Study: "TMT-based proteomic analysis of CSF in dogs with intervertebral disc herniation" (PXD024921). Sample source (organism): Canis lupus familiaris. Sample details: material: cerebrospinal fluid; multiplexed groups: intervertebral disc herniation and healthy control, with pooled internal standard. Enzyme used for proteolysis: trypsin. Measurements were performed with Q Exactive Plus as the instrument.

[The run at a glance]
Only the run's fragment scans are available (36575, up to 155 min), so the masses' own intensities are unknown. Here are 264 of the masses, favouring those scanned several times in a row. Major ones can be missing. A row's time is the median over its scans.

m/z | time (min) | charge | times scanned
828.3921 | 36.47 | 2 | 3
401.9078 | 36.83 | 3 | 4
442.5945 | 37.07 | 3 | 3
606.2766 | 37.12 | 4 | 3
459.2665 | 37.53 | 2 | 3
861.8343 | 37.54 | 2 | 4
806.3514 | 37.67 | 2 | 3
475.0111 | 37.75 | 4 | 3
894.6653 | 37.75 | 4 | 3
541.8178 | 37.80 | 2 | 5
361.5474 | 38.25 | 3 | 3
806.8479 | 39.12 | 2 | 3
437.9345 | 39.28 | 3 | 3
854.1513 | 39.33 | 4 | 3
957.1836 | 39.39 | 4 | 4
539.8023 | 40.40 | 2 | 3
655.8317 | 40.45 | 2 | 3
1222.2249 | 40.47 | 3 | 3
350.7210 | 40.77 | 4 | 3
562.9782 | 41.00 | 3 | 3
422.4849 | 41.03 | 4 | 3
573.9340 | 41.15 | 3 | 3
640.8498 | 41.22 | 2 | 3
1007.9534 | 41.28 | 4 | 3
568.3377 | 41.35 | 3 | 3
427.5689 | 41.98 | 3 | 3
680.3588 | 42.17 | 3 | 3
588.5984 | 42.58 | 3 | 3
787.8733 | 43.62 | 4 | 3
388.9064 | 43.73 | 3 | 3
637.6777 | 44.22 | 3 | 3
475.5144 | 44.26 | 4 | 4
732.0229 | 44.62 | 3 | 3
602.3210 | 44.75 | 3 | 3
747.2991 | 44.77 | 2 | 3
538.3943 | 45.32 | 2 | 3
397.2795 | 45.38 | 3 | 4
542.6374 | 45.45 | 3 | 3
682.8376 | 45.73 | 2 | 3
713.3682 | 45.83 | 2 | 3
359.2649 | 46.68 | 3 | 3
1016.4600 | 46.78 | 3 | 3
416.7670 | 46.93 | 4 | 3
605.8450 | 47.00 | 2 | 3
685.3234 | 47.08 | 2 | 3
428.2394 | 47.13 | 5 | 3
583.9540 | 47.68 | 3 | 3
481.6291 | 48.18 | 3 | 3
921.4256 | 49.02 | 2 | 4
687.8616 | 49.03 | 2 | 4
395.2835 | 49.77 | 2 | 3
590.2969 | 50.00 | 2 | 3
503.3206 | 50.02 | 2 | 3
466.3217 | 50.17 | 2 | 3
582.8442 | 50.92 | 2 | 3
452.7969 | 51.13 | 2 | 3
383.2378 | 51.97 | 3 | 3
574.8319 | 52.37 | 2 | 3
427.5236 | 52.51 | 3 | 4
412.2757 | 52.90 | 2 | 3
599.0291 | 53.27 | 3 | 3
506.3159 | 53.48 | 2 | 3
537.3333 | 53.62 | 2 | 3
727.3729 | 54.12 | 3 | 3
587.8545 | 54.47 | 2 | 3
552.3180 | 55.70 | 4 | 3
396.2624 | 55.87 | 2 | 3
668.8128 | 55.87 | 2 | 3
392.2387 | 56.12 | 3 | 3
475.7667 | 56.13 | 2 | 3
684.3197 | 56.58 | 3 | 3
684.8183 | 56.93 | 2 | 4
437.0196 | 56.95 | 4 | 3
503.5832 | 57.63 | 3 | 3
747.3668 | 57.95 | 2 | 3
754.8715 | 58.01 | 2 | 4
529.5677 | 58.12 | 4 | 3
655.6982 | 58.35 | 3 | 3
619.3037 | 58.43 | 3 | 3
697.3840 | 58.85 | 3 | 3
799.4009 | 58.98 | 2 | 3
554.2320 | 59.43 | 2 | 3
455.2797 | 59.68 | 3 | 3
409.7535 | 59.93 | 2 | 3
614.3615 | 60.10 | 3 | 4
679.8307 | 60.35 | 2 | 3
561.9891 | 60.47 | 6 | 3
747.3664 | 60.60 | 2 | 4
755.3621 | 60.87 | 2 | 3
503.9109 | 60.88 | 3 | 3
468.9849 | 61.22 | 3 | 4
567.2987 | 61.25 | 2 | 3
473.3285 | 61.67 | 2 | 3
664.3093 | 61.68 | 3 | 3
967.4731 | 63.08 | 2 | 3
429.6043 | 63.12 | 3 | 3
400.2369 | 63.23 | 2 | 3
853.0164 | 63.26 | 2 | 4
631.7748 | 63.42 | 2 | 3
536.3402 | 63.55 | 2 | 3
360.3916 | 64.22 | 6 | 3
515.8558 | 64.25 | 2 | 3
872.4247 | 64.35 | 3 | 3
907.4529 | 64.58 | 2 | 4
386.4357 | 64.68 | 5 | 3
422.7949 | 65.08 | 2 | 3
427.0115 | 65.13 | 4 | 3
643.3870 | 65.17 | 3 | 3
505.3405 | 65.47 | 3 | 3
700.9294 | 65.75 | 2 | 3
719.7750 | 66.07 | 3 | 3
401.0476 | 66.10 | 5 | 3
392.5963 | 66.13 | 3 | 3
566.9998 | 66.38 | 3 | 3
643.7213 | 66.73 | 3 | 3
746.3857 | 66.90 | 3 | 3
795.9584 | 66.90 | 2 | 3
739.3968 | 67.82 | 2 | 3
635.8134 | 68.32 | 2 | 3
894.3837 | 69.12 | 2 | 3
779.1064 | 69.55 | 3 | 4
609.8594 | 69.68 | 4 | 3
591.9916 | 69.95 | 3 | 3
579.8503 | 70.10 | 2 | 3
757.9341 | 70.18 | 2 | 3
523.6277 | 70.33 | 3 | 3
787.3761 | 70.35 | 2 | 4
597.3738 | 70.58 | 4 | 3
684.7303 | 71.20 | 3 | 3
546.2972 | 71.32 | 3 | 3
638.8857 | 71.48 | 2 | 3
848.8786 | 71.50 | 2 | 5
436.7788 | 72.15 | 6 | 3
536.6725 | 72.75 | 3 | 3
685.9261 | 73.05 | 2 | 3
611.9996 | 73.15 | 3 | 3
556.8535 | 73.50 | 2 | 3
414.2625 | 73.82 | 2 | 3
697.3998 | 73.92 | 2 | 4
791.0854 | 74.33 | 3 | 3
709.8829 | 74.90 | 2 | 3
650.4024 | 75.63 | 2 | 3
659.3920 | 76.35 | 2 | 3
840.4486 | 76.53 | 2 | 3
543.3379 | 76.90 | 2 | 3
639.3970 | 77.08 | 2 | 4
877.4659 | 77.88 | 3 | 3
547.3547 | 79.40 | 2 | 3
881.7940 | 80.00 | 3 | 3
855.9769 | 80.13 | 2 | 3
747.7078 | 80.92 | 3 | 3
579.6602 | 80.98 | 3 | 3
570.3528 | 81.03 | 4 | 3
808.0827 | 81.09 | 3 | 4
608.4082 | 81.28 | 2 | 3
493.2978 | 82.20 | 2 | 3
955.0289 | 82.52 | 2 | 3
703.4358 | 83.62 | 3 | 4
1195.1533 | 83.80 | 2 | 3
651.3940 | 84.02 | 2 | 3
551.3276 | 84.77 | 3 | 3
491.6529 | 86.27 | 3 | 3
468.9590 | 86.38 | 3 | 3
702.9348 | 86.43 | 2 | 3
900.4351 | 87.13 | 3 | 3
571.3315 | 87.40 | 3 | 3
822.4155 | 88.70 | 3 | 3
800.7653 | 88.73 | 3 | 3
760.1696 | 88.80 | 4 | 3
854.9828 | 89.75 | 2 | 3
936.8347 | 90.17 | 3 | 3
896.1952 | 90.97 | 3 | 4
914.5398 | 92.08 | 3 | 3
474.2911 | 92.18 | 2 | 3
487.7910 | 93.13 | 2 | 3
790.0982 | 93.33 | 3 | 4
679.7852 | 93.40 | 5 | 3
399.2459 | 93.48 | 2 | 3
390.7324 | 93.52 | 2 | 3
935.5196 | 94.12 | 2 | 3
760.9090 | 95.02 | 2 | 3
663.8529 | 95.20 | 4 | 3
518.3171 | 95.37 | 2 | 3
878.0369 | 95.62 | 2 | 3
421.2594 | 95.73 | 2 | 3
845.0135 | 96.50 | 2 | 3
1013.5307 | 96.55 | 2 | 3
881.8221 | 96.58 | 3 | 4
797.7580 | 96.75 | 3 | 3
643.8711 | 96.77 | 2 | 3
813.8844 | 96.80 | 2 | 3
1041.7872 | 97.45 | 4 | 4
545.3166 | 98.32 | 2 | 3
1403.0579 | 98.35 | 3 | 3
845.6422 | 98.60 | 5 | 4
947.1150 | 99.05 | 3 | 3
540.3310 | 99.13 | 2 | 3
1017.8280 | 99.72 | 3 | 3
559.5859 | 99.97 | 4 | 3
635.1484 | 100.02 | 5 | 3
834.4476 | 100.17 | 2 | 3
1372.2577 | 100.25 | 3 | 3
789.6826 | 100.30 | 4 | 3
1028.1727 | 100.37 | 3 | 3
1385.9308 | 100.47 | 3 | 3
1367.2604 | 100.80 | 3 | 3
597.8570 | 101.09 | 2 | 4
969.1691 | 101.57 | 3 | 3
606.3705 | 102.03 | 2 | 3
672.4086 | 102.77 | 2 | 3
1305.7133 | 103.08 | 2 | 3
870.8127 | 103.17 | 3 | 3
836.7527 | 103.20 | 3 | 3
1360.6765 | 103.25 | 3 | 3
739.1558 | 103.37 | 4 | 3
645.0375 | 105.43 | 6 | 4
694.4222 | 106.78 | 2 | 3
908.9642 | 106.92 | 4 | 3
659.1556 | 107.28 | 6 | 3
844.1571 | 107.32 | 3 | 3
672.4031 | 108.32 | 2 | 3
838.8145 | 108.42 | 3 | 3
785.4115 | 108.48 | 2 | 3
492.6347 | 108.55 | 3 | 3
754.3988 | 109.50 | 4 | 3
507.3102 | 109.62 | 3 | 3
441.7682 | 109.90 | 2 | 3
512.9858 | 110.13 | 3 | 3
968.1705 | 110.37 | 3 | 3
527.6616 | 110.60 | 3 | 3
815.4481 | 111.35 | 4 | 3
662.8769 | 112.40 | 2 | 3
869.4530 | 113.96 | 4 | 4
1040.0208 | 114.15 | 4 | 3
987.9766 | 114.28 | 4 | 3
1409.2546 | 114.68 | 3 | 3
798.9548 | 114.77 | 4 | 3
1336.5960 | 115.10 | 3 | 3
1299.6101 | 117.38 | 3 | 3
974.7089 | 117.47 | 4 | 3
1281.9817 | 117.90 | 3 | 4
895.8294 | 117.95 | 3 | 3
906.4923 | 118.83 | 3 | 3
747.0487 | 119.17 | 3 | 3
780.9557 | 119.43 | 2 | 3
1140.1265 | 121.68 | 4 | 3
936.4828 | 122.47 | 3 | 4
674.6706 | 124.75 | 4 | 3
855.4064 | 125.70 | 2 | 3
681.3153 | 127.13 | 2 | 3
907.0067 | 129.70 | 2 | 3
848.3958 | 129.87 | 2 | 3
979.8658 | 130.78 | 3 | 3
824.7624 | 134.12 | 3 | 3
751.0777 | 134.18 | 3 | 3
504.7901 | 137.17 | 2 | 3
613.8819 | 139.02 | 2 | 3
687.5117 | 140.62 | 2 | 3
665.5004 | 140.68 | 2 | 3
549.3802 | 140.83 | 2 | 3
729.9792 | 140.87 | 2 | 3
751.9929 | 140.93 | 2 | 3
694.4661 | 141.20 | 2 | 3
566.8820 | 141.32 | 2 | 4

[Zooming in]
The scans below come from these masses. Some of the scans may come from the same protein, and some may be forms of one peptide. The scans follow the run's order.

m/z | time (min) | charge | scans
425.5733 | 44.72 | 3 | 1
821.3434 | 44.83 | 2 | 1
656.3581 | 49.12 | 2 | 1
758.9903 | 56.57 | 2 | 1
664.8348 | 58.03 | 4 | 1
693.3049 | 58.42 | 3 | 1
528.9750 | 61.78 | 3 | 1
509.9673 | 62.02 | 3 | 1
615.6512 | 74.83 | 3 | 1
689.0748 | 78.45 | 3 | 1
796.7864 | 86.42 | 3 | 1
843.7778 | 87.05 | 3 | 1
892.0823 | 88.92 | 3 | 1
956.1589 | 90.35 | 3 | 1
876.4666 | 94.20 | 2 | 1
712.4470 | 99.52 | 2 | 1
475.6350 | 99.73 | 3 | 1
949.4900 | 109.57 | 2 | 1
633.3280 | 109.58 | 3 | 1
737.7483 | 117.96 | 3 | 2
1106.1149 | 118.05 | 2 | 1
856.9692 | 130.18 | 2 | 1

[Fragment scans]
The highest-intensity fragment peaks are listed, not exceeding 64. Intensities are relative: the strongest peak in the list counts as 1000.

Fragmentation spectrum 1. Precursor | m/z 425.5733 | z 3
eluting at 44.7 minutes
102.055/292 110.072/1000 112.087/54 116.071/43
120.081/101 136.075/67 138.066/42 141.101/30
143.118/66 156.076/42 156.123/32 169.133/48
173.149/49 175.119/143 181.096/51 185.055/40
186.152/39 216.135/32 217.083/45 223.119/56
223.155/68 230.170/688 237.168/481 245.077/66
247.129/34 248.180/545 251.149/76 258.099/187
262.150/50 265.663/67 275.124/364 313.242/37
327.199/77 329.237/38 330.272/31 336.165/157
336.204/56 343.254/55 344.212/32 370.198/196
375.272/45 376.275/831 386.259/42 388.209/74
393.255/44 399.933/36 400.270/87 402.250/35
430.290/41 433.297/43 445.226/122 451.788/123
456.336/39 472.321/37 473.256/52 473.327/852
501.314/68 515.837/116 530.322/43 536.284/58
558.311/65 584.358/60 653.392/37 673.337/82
Annotation: 110.072 is H immonium, 473.327 is y2, 376.275 is y1, 230.170 is intact tag, 237.168 is y2(2+), 275.124 is b2, 102.055 is E immonium, 370.198 is b3-H2O, 445.226 is b4, 673.337 is b6, 251.149 is int(HL), 388.209 is b3, 223.155 is int(HL-CO), 245.077 is int(DE), 558.311 is b5, 584.358 is y3-H2O, 223.119 is b4(2+), 217.083 is int(DE-CO), 530.322 is a5, 138.066 is b2(2+), 247.129 is a2
Hits:
1. HHLGLDEPK[+229.1629]: 99%
From: Insulin-like growth factor-binding protein 2 (LOC119864970, A0A8C0P3Z4)

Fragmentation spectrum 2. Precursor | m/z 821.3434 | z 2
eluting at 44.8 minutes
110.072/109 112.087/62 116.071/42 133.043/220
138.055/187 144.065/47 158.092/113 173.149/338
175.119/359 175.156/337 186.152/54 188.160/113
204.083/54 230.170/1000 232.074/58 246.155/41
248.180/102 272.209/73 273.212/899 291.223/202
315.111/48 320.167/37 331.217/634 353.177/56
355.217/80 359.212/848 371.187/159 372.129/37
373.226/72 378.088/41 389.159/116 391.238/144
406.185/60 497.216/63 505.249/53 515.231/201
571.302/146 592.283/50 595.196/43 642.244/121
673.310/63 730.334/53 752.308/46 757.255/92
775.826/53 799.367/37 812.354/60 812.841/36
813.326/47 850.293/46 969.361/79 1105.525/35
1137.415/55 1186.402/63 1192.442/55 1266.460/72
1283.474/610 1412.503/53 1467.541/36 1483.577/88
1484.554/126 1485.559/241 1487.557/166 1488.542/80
Annotation: 230.170 is intact tag, 359.212 is b1, 331.217 is a1, 1283.474 is y11, 175.119 is y1, 133.043 is C(cam) immonium, 642.244 is y11(2+), 389.159 is y3-NH3, 158.092 is y1-NH3, 969.361 is y8, 1266.460 is y11-NH3, 1186.402 is y10, 673.310 is b4, 112.087 is R-NH3 immonium, 406.185 is y3, 812.354 is prec-H2O(2+), 1137.415 is b8, 505.249 is y4, 730.334 is b5, 592.283 is y5, 315.111 is int(PGC[+57.0215]), 752.308 is y6, 246.155 is y2, 378.088 is int(C[+57.0215]GC[+57.0215]), 372.129 is int(PGC[+57.0215]G), 1467.541 is b11, 812.841 is prec-NH3(2+)
Hits:
1. [+229.1629]-EPGC[+57.0215]GC[+57.0215]C[+57.0215]SVC[+57.0215]AR: 99%
From: Insulin-like growth factor-binding protein 2 (LOC119864970, A0A8C0P3Z4)

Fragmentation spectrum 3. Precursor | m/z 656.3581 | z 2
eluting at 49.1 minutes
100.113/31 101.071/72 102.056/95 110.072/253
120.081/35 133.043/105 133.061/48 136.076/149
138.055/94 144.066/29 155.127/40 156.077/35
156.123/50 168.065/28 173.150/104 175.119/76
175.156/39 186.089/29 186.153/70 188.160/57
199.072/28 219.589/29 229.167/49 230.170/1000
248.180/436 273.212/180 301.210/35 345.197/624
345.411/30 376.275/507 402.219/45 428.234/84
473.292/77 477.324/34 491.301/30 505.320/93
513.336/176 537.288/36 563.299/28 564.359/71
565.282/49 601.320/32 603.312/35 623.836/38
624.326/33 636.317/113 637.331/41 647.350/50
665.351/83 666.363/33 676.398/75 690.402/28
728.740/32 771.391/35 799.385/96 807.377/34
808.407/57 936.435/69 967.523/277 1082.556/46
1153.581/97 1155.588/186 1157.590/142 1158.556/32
Annotation: 230.170 is intact tag, 345.197 is b1, 376.275 is y1, 967.523 is y6, 110.072 is H immonium, 513.336 is y2, 136.076 is Y immonium, 636.317 is b4, 799.385 is b5, 676.398 is y3, 936.435 is b6, 647.350 is prec-H2O(2+), 565.282 is b3, 402.219 is b2, 537.288 is a3, 771.391 is a5
Hits:
1. [+229.1629]-N[+0.9840]GYAYHK[+229.1629]: 99%
From: Contactin-1 (CNTN1, A0A8I3Q752)

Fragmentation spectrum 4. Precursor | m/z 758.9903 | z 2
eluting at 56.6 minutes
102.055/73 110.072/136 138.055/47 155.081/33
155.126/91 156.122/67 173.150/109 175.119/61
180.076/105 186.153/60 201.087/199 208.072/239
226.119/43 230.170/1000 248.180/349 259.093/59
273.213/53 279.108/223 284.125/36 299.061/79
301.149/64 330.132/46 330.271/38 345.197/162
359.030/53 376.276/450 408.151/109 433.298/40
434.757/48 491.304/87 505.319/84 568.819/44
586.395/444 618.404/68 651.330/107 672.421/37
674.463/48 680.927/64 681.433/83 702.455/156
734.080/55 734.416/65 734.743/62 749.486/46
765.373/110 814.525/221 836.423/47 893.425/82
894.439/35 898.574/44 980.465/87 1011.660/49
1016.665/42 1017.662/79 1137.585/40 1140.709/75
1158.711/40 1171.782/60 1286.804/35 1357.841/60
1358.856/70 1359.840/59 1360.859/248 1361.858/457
Annotation: 230.170 is intact tag, 376.276 is y1, 586.395 is y6(2+), 814.525 is y5, 345.197 is b1, 702.455 is b2, 505.319 is y2, 1140.709 is b6, 102.055 is E immonium, 1171.782 is y6, 1011.660 is b5, 674.463 is a2, 749.486 is prec-H2O(2+)
Hits:
1. [+229.1629]-DK[+229.1629]LVPEK[+229.1629] picked at isotope +1: 40%
2. [+229.1629]-DPIVK[+229.1629]EK[+229.1629] picked at isotope +1: 30%
From: histone acetyltransferase (KAT2A, A0A8C0M065), if the peptide is right

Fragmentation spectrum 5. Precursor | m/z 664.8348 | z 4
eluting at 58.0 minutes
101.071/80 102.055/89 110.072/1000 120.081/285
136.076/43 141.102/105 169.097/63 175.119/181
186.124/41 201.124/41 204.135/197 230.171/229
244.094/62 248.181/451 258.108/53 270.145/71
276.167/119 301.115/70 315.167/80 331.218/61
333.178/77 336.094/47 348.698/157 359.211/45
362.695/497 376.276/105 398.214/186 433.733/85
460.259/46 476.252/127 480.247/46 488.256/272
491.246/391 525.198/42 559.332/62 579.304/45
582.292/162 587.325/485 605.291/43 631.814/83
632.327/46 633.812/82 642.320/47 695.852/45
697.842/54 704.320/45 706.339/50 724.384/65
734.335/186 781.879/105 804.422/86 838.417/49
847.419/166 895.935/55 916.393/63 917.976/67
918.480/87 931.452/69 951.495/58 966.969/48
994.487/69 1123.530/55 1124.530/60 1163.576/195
Annotation: no ion series assigned
Hits: unknown

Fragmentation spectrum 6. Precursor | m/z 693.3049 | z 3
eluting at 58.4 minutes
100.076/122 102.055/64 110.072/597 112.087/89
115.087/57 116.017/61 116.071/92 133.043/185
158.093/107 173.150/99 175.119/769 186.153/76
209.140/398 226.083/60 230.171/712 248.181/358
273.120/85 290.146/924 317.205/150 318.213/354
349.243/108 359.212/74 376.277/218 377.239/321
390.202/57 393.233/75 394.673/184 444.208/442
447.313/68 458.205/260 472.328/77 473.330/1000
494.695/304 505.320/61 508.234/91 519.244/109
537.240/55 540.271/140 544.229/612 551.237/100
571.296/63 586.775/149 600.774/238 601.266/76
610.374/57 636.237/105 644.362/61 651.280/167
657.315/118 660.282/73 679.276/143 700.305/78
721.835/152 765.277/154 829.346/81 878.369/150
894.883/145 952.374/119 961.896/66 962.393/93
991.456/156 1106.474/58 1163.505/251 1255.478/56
Annotation: 290.146 is y2, 175.119 is y1, 230.171 is intact tag, 544.229 is b6(2+), 110.072 is H immonium, 458.205 is y4-H2O, 600.774 is b7(2+), 133.043 is C(cam) immonium, 651.280 is a3, 991.456 is y8, 765.277 is y6, 721.835 is b9(2+), 878.369 is y7, 894.883 is b12(2+), 679.276 is b3, 657.315 is b8(2+), 519.244 is b2, 158.093 is y1-NH3, 636.237 is y5, 112.087 is R-NH3 immonium, 273.120 is y2-NH3, 359.212 is b1, 102.055 is E immonium, 1106.474 is y9
Hits:
1. [+229.1629]-EC[+57.0215]C[+57.0215]HRDLLEC[+57.0215]ADDR: 75%

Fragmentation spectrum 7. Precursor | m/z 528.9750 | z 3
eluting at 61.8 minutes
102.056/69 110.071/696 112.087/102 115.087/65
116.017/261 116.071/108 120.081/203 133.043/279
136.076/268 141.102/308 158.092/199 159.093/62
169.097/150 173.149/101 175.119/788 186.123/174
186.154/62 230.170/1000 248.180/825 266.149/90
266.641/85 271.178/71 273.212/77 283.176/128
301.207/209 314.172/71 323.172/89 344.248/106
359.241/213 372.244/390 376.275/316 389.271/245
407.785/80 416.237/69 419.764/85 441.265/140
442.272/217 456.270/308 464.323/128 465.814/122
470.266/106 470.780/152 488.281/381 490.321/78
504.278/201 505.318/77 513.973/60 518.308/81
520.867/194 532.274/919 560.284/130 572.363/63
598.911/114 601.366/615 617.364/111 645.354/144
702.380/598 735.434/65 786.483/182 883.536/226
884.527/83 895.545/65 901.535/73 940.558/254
Annotation: 230.170 is intact tag, 532.274 is b3, 175.119 is y1, 110.071 is H immonium, 702.380 is b5, 372.244 is b2, 133.043 is C(cam) immonium, 883.536 is y5, 442.272 is y5(2+), 301.207 is b1, 504.278 is a3, 158.092 is y1-NH3, 344.248 is a2, 112.087 is R-NH3 immonium, 273.212 is a1, 572.363 is int(K[+229.1629]DV)
Hits:
1. [+229.1629]-AAC[+57.0215]GIK[+229.1629]DVHR: 30%
From: GABA(C) receptor (A0A8C0N9H2), if the peptide is right

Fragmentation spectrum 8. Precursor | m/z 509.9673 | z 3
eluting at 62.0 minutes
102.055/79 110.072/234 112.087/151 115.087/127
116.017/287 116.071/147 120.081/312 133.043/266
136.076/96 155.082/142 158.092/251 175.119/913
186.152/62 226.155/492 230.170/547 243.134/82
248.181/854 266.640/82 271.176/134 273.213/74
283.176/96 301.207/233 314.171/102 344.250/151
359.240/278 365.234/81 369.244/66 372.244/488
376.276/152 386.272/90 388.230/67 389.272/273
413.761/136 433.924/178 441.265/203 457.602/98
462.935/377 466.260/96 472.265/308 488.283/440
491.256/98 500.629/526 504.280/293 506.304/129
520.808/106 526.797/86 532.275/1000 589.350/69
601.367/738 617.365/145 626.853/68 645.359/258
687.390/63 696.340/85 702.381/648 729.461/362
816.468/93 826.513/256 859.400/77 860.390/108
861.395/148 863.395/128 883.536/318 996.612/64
Annotation: 532.275 is b4, 175.119 is y1, 230.170 is intact tag, 372.244 is b2, 883.536 is y5, 504.280 is a4, 645.359 is b5, 158.092 is y1-NH3, 110.072 is H immonium, 301.207 is b1, 344.250 is a2, 112.087 is R-NH3 immonium, 617.365 is a5, 273.213 is a1, 996.612 is y6
Hits:
1. [+229.1629]-AACGIK[+229.1629]DVHR: 95%
From: GABA(C) receptor (A0A8C0N9H2)

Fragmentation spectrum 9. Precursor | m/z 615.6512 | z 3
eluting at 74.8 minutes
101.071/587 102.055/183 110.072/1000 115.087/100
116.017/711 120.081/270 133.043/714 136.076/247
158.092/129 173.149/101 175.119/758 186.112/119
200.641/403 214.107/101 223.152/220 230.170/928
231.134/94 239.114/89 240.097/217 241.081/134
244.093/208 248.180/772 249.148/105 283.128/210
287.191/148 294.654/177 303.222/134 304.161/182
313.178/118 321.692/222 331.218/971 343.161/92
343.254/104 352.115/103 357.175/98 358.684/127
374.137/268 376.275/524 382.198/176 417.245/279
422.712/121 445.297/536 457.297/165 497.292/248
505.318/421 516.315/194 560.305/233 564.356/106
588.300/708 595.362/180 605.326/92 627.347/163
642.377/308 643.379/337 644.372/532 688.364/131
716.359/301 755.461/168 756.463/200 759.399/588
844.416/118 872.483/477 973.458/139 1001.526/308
Annotation: 331.218 is b1, 230.170 is intact tag, 175.119 is y1, 133.043 is C(cam) immonium, 588.300 is b3, 759.399 is y6, 101.071 is Q immonium, 644.372 is y5, 872.483 is y7, 1001.526 is y8, 716.359 is b4, 417.245 is y3, 560.305 is a3, 516.315 is y4, 102.055 is E immonium, 304.161 is y2, 627.347 is y5-NH3, 973.458 is b6, 303.222 is a1, 688.364 is a4, 158.092 is y1-NH3, 844.416 is b5, 357.175 is int(LDQ), 343.161 is int(DQV)
Hits:
1. [+229.1629]-TPC[+57.0215]QQELDQVLER: 99%
From: Insulin-like growth factor-binding protein 2 (LOC119864970, A0A8C0P3Z4)

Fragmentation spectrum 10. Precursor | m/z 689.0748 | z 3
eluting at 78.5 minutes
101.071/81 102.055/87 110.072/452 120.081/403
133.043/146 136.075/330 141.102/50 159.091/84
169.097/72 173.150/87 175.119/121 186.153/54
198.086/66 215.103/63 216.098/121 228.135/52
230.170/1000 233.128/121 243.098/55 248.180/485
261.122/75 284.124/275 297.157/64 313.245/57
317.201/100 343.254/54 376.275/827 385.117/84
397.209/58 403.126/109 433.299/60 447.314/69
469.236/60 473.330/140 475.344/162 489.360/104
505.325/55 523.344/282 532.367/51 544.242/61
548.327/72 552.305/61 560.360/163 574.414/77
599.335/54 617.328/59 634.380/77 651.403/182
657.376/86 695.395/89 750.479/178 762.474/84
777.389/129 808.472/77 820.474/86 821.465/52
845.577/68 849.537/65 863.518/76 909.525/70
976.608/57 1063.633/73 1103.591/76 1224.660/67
Annotation: 230.170 is intact tag, 376.275 is y1, 120.081 is F immonium, 136.075 is Y immonium, 523.344 is y2, 284.124 is int(PAD), 651.403 is y3, 750.479 is y4, 560.360 is b3, 820.474 is b5, 101.071 is Q immonium, 634.380 is y3-NH3, 1103.591 is b8, 849.537 is y5, 552.305 is b8(2+), 544.242 is int(PYPAD), 397.209 is int(PADI), 532.367 is a3
Hits:
1. TTK[+229.1629]PYPADIVVQFK[+229.1629]: 99%
From: Contactin-1 (CNTN1, A0A8I3Q752)

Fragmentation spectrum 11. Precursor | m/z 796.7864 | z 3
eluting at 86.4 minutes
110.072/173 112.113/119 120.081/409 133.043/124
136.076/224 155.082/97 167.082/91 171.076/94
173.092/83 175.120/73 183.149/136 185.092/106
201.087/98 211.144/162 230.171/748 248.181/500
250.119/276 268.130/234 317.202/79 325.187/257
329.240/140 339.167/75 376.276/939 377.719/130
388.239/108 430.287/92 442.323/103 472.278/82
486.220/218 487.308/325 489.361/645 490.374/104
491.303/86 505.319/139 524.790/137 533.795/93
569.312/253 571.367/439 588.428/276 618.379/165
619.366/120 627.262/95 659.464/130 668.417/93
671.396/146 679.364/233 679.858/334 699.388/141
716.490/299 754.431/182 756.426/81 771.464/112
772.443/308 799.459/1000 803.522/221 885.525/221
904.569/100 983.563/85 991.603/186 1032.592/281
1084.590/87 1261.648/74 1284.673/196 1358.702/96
Annotation: 799.459 is b5, 376.276 is y1, 230.171 is intact tag, 489.361 is y2, 571.367 is b3, 716.490 is y5, 588.428 is y3, 803.522 is y6, 486.220 is int(PSTAE), 1284.673 is b10, 991.603 is y8, 329.240 is b1, 659.464 is y4, 771.464 is a5, 442.323 is b2, 904.569 is y7, 668.417 is b4, 1084.590 is b8
Hits:
1. [+229.1629]-VLEPMPSTAEISTSGAVLK[+229.1629]: 99%
From: Contactin-1 (CNTN1, A0A8I3Q752)

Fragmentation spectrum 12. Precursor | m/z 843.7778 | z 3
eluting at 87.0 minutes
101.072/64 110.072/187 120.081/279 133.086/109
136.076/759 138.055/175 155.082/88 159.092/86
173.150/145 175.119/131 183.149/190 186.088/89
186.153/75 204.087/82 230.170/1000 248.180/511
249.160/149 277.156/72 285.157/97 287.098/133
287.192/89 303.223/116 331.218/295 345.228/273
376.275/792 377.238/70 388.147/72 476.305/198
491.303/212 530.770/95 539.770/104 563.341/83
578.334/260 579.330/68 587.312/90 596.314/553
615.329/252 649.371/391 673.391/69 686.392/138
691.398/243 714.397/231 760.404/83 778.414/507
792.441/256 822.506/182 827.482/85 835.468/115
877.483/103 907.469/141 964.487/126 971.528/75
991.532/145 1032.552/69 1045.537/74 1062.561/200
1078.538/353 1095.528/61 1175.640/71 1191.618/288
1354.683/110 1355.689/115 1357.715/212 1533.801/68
Annotation: 230.170 is intact tag, 376.275 is y1, 136.076 is Y immonium, 778.414 is y5, 649.371 is y4, 1078.538 is b8, 1191.618 is b9, 120.081 is F immonium, 578.334 is y3, 792.441 is b5, 691.398 is b4, 491.303 is y2, 1062.561 is y8, 476.305 is b2, 249.160 is int(LY-CO), 991.532 is y7, 907.469 is b6, 287.098 is int(N[+0.9840]GN), 964.487 is b7, 1355.689 is b10 M+1, 1354.683 is b10, 877.483 is y6, 285.157 is int(GNL), 186.088 is int(AN), 760.404 is y5-H2O, 563.341 is b3, 1045.537 is y8-NH3, 277.156 is int(LY), 388.147 is int(TN[+0.9840]GN), 1175.640 is y9, 377.238 is b1, 673.391 is b4-H2O, 101.072 is Q immonium
Hits:
1. [+229.1629]-FVSQTN[+0.9840]GNLYIANVEASDK[+229.1629]: 99%
From: Contactin-1 (CNTN1, A0A8I3Q752)

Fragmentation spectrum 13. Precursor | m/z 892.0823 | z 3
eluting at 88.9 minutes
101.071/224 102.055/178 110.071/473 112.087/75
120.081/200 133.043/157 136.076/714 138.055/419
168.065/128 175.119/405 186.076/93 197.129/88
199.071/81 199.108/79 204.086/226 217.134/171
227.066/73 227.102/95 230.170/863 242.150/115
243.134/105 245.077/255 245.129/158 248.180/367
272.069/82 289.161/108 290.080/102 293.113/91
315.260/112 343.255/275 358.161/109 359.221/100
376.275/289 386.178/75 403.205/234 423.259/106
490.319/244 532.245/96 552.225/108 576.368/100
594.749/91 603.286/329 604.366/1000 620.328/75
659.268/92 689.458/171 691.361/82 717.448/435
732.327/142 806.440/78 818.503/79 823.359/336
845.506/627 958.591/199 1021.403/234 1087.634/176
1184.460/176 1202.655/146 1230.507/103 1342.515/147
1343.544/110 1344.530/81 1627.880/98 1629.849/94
Annotation: 604.366 is b3, 230.170 is intact tag, 136.076 is Y immonium, 845.506 is b5, 717.448 is b4, 175.119 is y1, 603.286 is y5, 343.255 is b1, 245.077 is int(ED), 490.319 is b2, 1021.403 is y8, 403.205 is y3, 101.071 is Q immonium, 120.081 is F immonium, 958.591 is b6, 102.055 is E immonium, 1184.460 is y9, 1087.634 is b7, 689.458 is a4, 133.043 is C(cam) immonium, 1342.515 is y11, 1202.655 is b8, 732.327 is y6, 242.150 is int(IQ), 315.260 is a1, 358.161 is int(LED), 289.161 is y2, 243.134 is int(LE), 290.080 is int(EC[+57.0215]), 576.368 is a3, 532.245 is y4, 293.113 is int(YE), 272.069 is int(EC[+57.0215]-H2O), 386.178 is y3-NH3, 112.087 is R-NH3 immonium, 227.066 is int(ED-H2O)
Hits:
1. [+229.1629]-IFNIQLEDEGTYEC[+57.0215]EAENNR picked at isotope +1: 99%
From: Contactin-1 (CNTN1, A0A8I3Q752)

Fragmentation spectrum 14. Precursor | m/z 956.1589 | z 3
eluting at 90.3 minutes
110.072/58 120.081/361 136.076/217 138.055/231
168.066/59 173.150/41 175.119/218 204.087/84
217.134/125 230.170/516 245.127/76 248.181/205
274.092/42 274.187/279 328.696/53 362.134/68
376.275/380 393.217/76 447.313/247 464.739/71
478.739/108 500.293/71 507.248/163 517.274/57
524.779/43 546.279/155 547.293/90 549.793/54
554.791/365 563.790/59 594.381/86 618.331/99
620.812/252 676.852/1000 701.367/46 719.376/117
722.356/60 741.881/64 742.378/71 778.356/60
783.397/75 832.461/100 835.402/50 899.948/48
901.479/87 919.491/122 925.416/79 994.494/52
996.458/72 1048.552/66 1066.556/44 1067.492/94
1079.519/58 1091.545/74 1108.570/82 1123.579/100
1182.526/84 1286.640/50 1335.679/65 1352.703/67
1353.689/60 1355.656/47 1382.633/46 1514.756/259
Annotation: 676.852 is y11(2+), 230.170 is intact tag, 554.791 is y9(2+), 120.081 is F immonium, 274.187 is y2, 1514.756 is b12, 175.119 is y1, 136.076 is Y immonium, 546.279 is y9-NH3(2+), 217.134 is int(PF-CO), 919.491 is b7, 719.376 is b5, 1123.579 is b9, 832.461 is b6, 618.331 is b4, 547.293 is b3, 901.479 is b7-H2O, 1108.570 is y9, 245.127 is int(PF), 393.217 is y6(2+), 1091.545 is y9-NH3, 1352.703 is y11, 1048.552 is b8-H2O, 1335.679 is y11-NH3, 328.696 is y5(2+), 994.494 is y8-NH3, 1286.640 is b10, 701.367 is b5-H2O, 1066.556 is b8
Hits:
1. [+229.1629]-STEATLSFGYLDPFPPEERPEVR: 90%
From: Contactin-1 (CNTN1, A0A8I3Q752)

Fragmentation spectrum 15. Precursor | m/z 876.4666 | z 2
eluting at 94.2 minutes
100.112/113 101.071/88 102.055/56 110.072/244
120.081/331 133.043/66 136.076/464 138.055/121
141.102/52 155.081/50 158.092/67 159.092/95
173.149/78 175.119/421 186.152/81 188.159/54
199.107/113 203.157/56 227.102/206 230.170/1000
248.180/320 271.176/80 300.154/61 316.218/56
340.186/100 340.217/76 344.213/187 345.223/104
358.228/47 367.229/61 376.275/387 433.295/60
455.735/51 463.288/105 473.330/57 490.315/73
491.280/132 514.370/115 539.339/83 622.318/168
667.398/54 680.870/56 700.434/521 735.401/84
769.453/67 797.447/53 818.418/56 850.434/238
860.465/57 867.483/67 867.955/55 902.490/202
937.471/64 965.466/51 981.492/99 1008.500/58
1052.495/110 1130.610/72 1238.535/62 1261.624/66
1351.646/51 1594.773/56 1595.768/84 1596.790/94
Annotation: 230.170 is intact tag, 700.434 is y6, 175.119 is y1, 120.081 is F immonium, 850.434 is b5, 902.490 is y8, 344.213 is b1, 622.318 is b3, 491.280 is b2, 514.370 is y4, 1052.495 is b7, 463.288 is a2, 735.401 is b4, 271.176 is y2-NH3, 1130.610 is y10, 158.092 is y1-NH3, 1261.624 is y11, 937.471 is b6, 1238.535 is b9, 300.154 is int(GEL), 102.055 is E immonium, 316.218 is a1, 867.955 is prec-NH3(2+), 797.447 is y7-H2O, 1351.646 is b10
Hits:
1. [+229.1629]-NFMLDSN[+0.9840]GELLIR: 99%
From: Contactin-1 (CNTN1, A0A8I3Q752)

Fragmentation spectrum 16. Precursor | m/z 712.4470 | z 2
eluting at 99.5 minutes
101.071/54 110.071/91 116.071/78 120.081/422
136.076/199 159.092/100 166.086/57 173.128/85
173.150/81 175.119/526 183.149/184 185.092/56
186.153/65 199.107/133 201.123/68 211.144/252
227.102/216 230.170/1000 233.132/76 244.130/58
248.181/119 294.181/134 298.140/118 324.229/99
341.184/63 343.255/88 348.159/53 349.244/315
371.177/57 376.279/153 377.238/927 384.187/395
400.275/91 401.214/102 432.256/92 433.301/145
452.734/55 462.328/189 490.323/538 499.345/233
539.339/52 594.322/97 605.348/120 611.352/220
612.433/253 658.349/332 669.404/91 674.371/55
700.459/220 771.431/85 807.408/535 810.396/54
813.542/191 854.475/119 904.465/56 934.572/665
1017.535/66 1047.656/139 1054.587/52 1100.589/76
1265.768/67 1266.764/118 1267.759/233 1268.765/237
Annotation: 230.170 is intact tag, 377.238 is b1, 934.572 is y8, 490.323 is b2, 175.119 is y1, 120.081 is F immonium, 384.187 is y3-NH3, 349.244 is a1, 211.144 is int(IP), 611.352 is y5, 700.459 is b4, 227.102 is int(PE), 813.542 is b5, 462.328 is a2, 183.149 is int(IP-CO), 1047.656 is y9, 199.107 is int(PE-CO), 401.214 is y3, 324.229 is int(IPL), 594.322 is y5-NH3
Hits:
1. [+229.1629]-FIPLIPLPER: 99%
From: Contactin-1 (CNTN1, A0A8I3Q752)
Likely also present: [+229.1629]-LFDSDPITVM[+15.9949]IPEAVSR [z=3] - 432.256 is y4, 605.348 is b3, 658.349 is y6, 771.431 is y7, 807.408 is b5, 904.465 is b6, 1017.535 is y9

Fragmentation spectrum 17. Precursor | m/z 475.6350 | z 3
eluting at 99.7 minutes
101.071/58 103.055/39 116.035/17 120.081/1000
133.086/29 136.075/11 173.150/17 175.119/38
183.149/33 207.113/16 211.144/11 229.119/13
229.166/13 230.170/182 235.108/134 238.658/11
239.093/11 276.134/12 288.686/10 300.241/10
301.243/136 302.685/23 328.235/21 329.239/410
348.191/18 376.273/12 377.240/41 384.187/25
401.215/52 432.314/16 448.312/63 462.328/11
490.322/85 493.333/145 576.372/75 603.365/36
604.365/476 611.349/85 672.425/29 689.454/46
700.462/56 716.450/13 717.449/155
Annotation: 120.081 is F immonium, 230.170 is intact tag, 490.322 is b2, 611.349 is y5, 700.462 is b4, 401.215 is y3, 377.240 is b1, 175.119 is y1, 384.187 is y3-NH3, 462.328 is a2
Hits:
1. [+229.1629]-FIPLIPLPER picked at isotope +1: 65%
From: Contactin-1 (CNTN1, A0A8I3Q752), if the peptide is right

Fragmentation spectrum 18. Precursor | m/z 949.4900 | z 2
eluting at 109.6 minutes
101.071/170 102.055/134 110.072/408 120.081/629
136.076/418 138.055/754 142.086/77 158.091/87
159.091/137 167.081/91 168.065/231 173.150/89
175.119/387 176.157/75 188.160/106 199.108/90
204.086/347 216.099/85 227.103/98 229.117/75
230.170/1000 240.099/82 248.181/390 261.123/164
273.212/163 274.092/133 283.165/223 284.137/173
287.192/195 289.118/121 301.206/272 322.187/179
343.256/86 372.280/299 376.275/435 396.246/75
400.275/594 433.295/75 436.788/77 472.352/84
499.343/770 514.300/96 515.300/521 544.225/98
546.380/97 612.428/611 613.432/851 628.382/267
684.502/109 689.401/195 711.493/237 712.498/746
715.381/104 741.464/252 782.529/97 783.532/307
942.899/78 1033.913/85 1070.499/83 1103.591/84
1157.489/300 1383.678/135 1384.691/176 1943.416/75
Annotation: 230.170 is intact tag, 120.081 is F immonium, 400.275 is b2, 515.300 is b3, 136.076 is Y immonium, 175.119 is y1, 1157.489 is y8, 372.280 is a2, 301.206 is b1, 628.382 is b4, 741.464 is b5, 322.187 is y2, 1384.691 is y10 M+1, 273.212 is a1, 159.091 is W immonium, 1383.678 is y10, 102.055 is E immonium, 158.091 is y1-NH3
Hits:
1. [+229.1629]-AVDLIPWMEYEFR: 99%
From: Contactin-1 (CNTN1, A0A8I3Q752)

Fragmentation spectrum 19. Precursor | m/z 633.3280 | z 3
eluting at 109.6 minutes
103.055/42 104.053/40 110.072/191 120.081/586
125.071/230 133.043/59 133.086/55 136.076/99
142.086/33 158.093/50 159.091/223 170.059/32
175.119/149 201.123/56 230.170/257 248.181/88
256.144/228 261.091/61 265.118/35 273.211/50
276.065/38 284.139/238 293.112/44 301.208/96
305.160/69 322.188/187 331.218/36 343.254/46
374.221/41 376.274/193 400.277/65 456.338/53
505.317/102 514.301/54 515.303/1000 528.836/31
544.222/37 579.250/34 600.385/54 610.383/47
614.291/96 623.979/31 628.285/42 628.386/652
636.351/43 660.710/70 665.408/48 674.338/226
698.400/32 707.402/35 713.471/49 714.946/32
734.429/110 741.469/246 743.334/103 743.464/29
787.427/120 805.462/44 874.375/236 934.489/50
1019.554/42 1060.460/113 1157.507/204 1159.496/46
Same neutral mass as scan 18, in a different charge state and at about the same time. The peaks in common include scan 18's b1, b2, b3, b4, b5, y1, y2 and y8.
Annotation: 515.303 is b3, 628.386 is b4, 120.081 is F immonium, 230.170 is intact tag, 741.469 is b5, 284.139 is int(PW), 874.375 is y6, 256.144 is int(PW-CO), 159.091 is W immonium, 1157.507 is y8, 322.188 is y2, 175.119 is y1, 1060.460 is y7, 743.334 is y5, 136.076 is Y immonium, 614.291 is y4, 301.208 is b1, 305.160 is y2-NH3, 400.277 is b2, 261.091 is int(ME), 273.211 is a1, 158.093 is y1-NH3, 713.471 is a5, 610.383 is b4-H2O, 293.112 is int(EY), 104.053 is M immonium, 544.222 is int(PWME), 265.118 is int(EY-CO), 579.250 is y8(2+)
Hits:
1. [+229.1629]-AVDLIPWMEYEFR: 99%
From: Contactin-1 (CNTN1, A0A8I3Q752)

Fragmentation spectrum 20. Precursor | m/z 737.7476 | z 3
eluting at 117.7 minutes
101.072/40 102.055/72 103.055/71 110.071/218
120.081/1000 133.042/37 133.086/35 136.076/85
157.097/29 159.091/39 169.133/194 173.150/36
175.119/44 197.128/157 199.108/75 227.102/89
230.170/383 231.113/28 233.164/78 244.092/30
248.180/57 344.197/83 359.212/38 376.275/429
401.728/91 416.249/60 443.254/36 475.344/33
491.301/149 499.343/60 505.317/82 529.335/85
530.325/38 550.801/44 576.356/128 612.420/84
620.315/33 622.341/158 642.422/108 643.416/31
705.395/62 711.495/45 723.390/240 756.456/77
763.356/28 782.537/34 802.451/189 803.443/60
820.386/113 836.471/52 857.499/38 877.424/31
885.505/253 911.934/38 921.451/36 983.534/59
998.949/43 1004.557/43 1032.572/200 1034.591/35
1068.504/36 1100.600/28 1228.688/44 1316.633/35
Annotation: 120.081 is F immonium, 376.275 is y1, 230.170 is intact tag, 885.505 is b5, 723.390 is y4, 1032.572 is b6, 169.133 is int(PV-CO), 622.341 is y3, 197.128 is int(PV), 491.301 is y2, 642.422 is b3, 529.335 is b2, 344.197 is int(FPV), 756.456 is b4, 102.055 is E immonium, 416.249 is b1, 983.534 is y6, 836.471 is y5, 1228.688 is b8, 159.091 is W immonium, 244.092 is int(NE)
Hits:
1. [+229.1629]-WLLNEFPVFITMDK[+229.1629]: 99%
From: Contactin-1 (CNTN1, A0A8I3Q752)

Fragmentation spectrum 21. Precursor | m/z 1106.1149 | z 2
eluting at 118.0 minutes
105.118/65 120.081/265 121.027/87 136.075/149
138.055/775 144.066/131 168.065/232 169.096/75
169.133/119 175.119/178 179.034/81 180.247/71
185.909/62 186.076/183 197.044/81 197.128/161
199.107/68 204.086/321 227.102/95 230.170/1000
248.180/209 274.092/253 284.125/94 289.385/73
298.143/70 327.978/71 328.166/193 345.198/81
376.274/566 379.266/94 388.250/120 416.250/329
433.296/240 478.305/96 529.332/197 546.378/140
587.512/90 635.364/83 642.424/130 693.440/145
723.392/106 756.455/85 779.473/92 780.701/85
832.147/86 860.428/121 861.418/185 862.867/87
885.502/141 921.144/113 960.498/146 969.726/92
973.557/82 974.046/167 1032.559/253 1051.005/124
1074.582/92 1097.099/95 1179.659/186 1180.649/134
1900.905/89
Same neutral mass as scan 20, in a different charge state and at about the same time. Recurring here: scan 20's b1, b2, b3, b4, b5, b6, y1 and y4.
Annotation: 230.170 is intact tag, 376.274 is y1, 416.250 is b1, 120.081 is F immonium, 1032.559 is b6, 529.332 is b2, 1179.659 is y8, 885.502 is b5, 642.424 is b3, 388.250 is a1, 723.392 is y4, 1097.099 is prec-H2O(2+), 756.455 is b4
Hits:
1. [+229.1629]-WLLNEFPVFITMDK[+229.1629]: 99%
From: Contactin-1 (CNTN1, A0A8I3Q752)

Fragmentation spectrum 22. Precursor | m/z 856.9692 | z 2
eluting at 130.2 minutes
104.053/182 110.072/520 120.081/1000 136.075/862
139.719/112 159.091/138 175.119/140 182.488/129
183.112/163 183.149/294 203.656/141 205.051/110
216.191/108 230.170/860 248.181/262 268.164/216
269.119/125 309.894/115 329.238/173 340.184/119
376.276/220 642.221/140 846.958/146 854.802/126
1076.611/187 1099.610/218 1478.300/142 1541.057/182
Annotation: no ion series assigned
Hits: none found

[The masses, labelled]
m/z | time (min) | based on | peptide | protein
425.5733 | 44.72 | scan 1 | HHLGLDEPK[+229.1629] | Insulin-like growth factor-binding protein 2 (A0A8C0P3Z4)
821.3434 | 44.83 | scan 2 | [+229.1629]-EPGC[+57.0215]GC[+57.0215]C[+57.0215]SVC[+57.0215]AR | Insulin-like growth factor-binding protein 2 (A0A8C0P3Z4)
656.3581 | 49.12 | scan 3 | [+229.1629]-N[+0.9840]GYAYHK[+229.1629] | CNTN1
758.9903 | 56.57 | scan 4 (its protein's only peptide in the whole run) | [+229.1629]-DK[+229.1629]LVPEK[+229.1629] picked at isotope +1 (only a guess) | KAT2A, if the peptide is right (rests on one peptide)
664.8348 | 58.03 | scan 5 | unassigned | -
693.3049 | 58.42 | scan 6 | [+229.1629]-EC[+57.0215]C[+57.0215]HRDLLEC[+57.0215]ADDR (uncertain) | -
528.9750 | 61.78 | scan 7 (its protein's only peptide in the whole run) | [+229.1629]-AAC[+57.0215]GIK[+229.1629]DVHR (only a guess) | GABA(C) receptor (A0A8C0N9H2), if the peptide is right (rests on one peptide)
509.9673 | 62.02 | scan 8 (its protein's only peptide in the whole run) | [+229.1629]-AACGIK[+229.1629]DVHR | GABA(C) receptor (A0A8C0N9H2) (rests on one peptide)
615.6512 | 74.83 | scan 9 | [+229.1629]-TPC[+57.0215]QQELDQVLER | Insulin-like growth factor-binding protein 2 (A0A8C0P3Z4)
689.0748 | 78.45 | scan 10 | TTK[+229.1629]PYPADIVVQFK[+229.1629] | CNTN1
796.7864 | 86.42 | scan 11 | [+229.1629]-VLEPMPSTAEISTSGAVLK[+229.1629] | CNTN1
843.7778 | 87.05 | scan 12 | [+229.1629]-FVSQTN[+0.9840]GNLYIANVEASDK[+229.1629] | CNTN1
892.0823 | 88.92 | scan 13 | [+229.1629]-IFNIQLEDEGTYEC[+57.0215]EAENNR picked at isotope +1 | CNTN1
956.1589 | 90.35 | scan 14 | [+229.1629]-STEATLSFGYLDPFPPEERPEVR | CNTN1
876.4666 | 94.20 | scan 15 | [+229.1629]-NFMLDSN[+0.9840]GELLIR | CNTN1
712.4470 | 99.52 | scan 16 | [+229.1629]-FIPLIPLPER | CNTN1
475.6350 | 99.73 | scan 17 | [+229.1629]-FIPLIPLPER picked at isotope +1 (uncertain) | CNTN1, if the peptide is right
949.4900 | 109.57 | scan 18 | [+229.1629]-AVDLIPWMEYEFR | CNTN1
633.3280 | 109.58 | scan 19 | [+229.1629]-AVDLIPWMEYEFR | CNTN1
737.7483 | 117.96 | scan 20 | [+229.1629]-WLLNEFPVFITMDK[+229.1629] | CNTN1
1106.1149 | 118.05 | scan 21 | [+229.1629]-WLLNEFPVFITMDK[+229.1629] | CNTN1
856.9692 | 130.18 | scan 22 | unassigned | -

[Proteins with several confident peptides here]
- Scans 1, 2 and 9: 3 peptides of Insulin-like growth factor-binding protein 2 (LOC119864970, A0A8C0P3Z4). These scans cover residues 93-104, 220-228 and 237-249 of its 337 residues.
- Scans 3, 10, 11, 12, 13, 14, 15, 16, 18, 19, 20 and 21: 10 peptides of Contactin-1 (CNTN1, A0A8I3Q752). These scans cover residues 150-172, 197-210, 213-231, 251-274, 303-341, 392-398, 584-596 and 693-705 of its 1043 residues. Scan 17 may belong here too.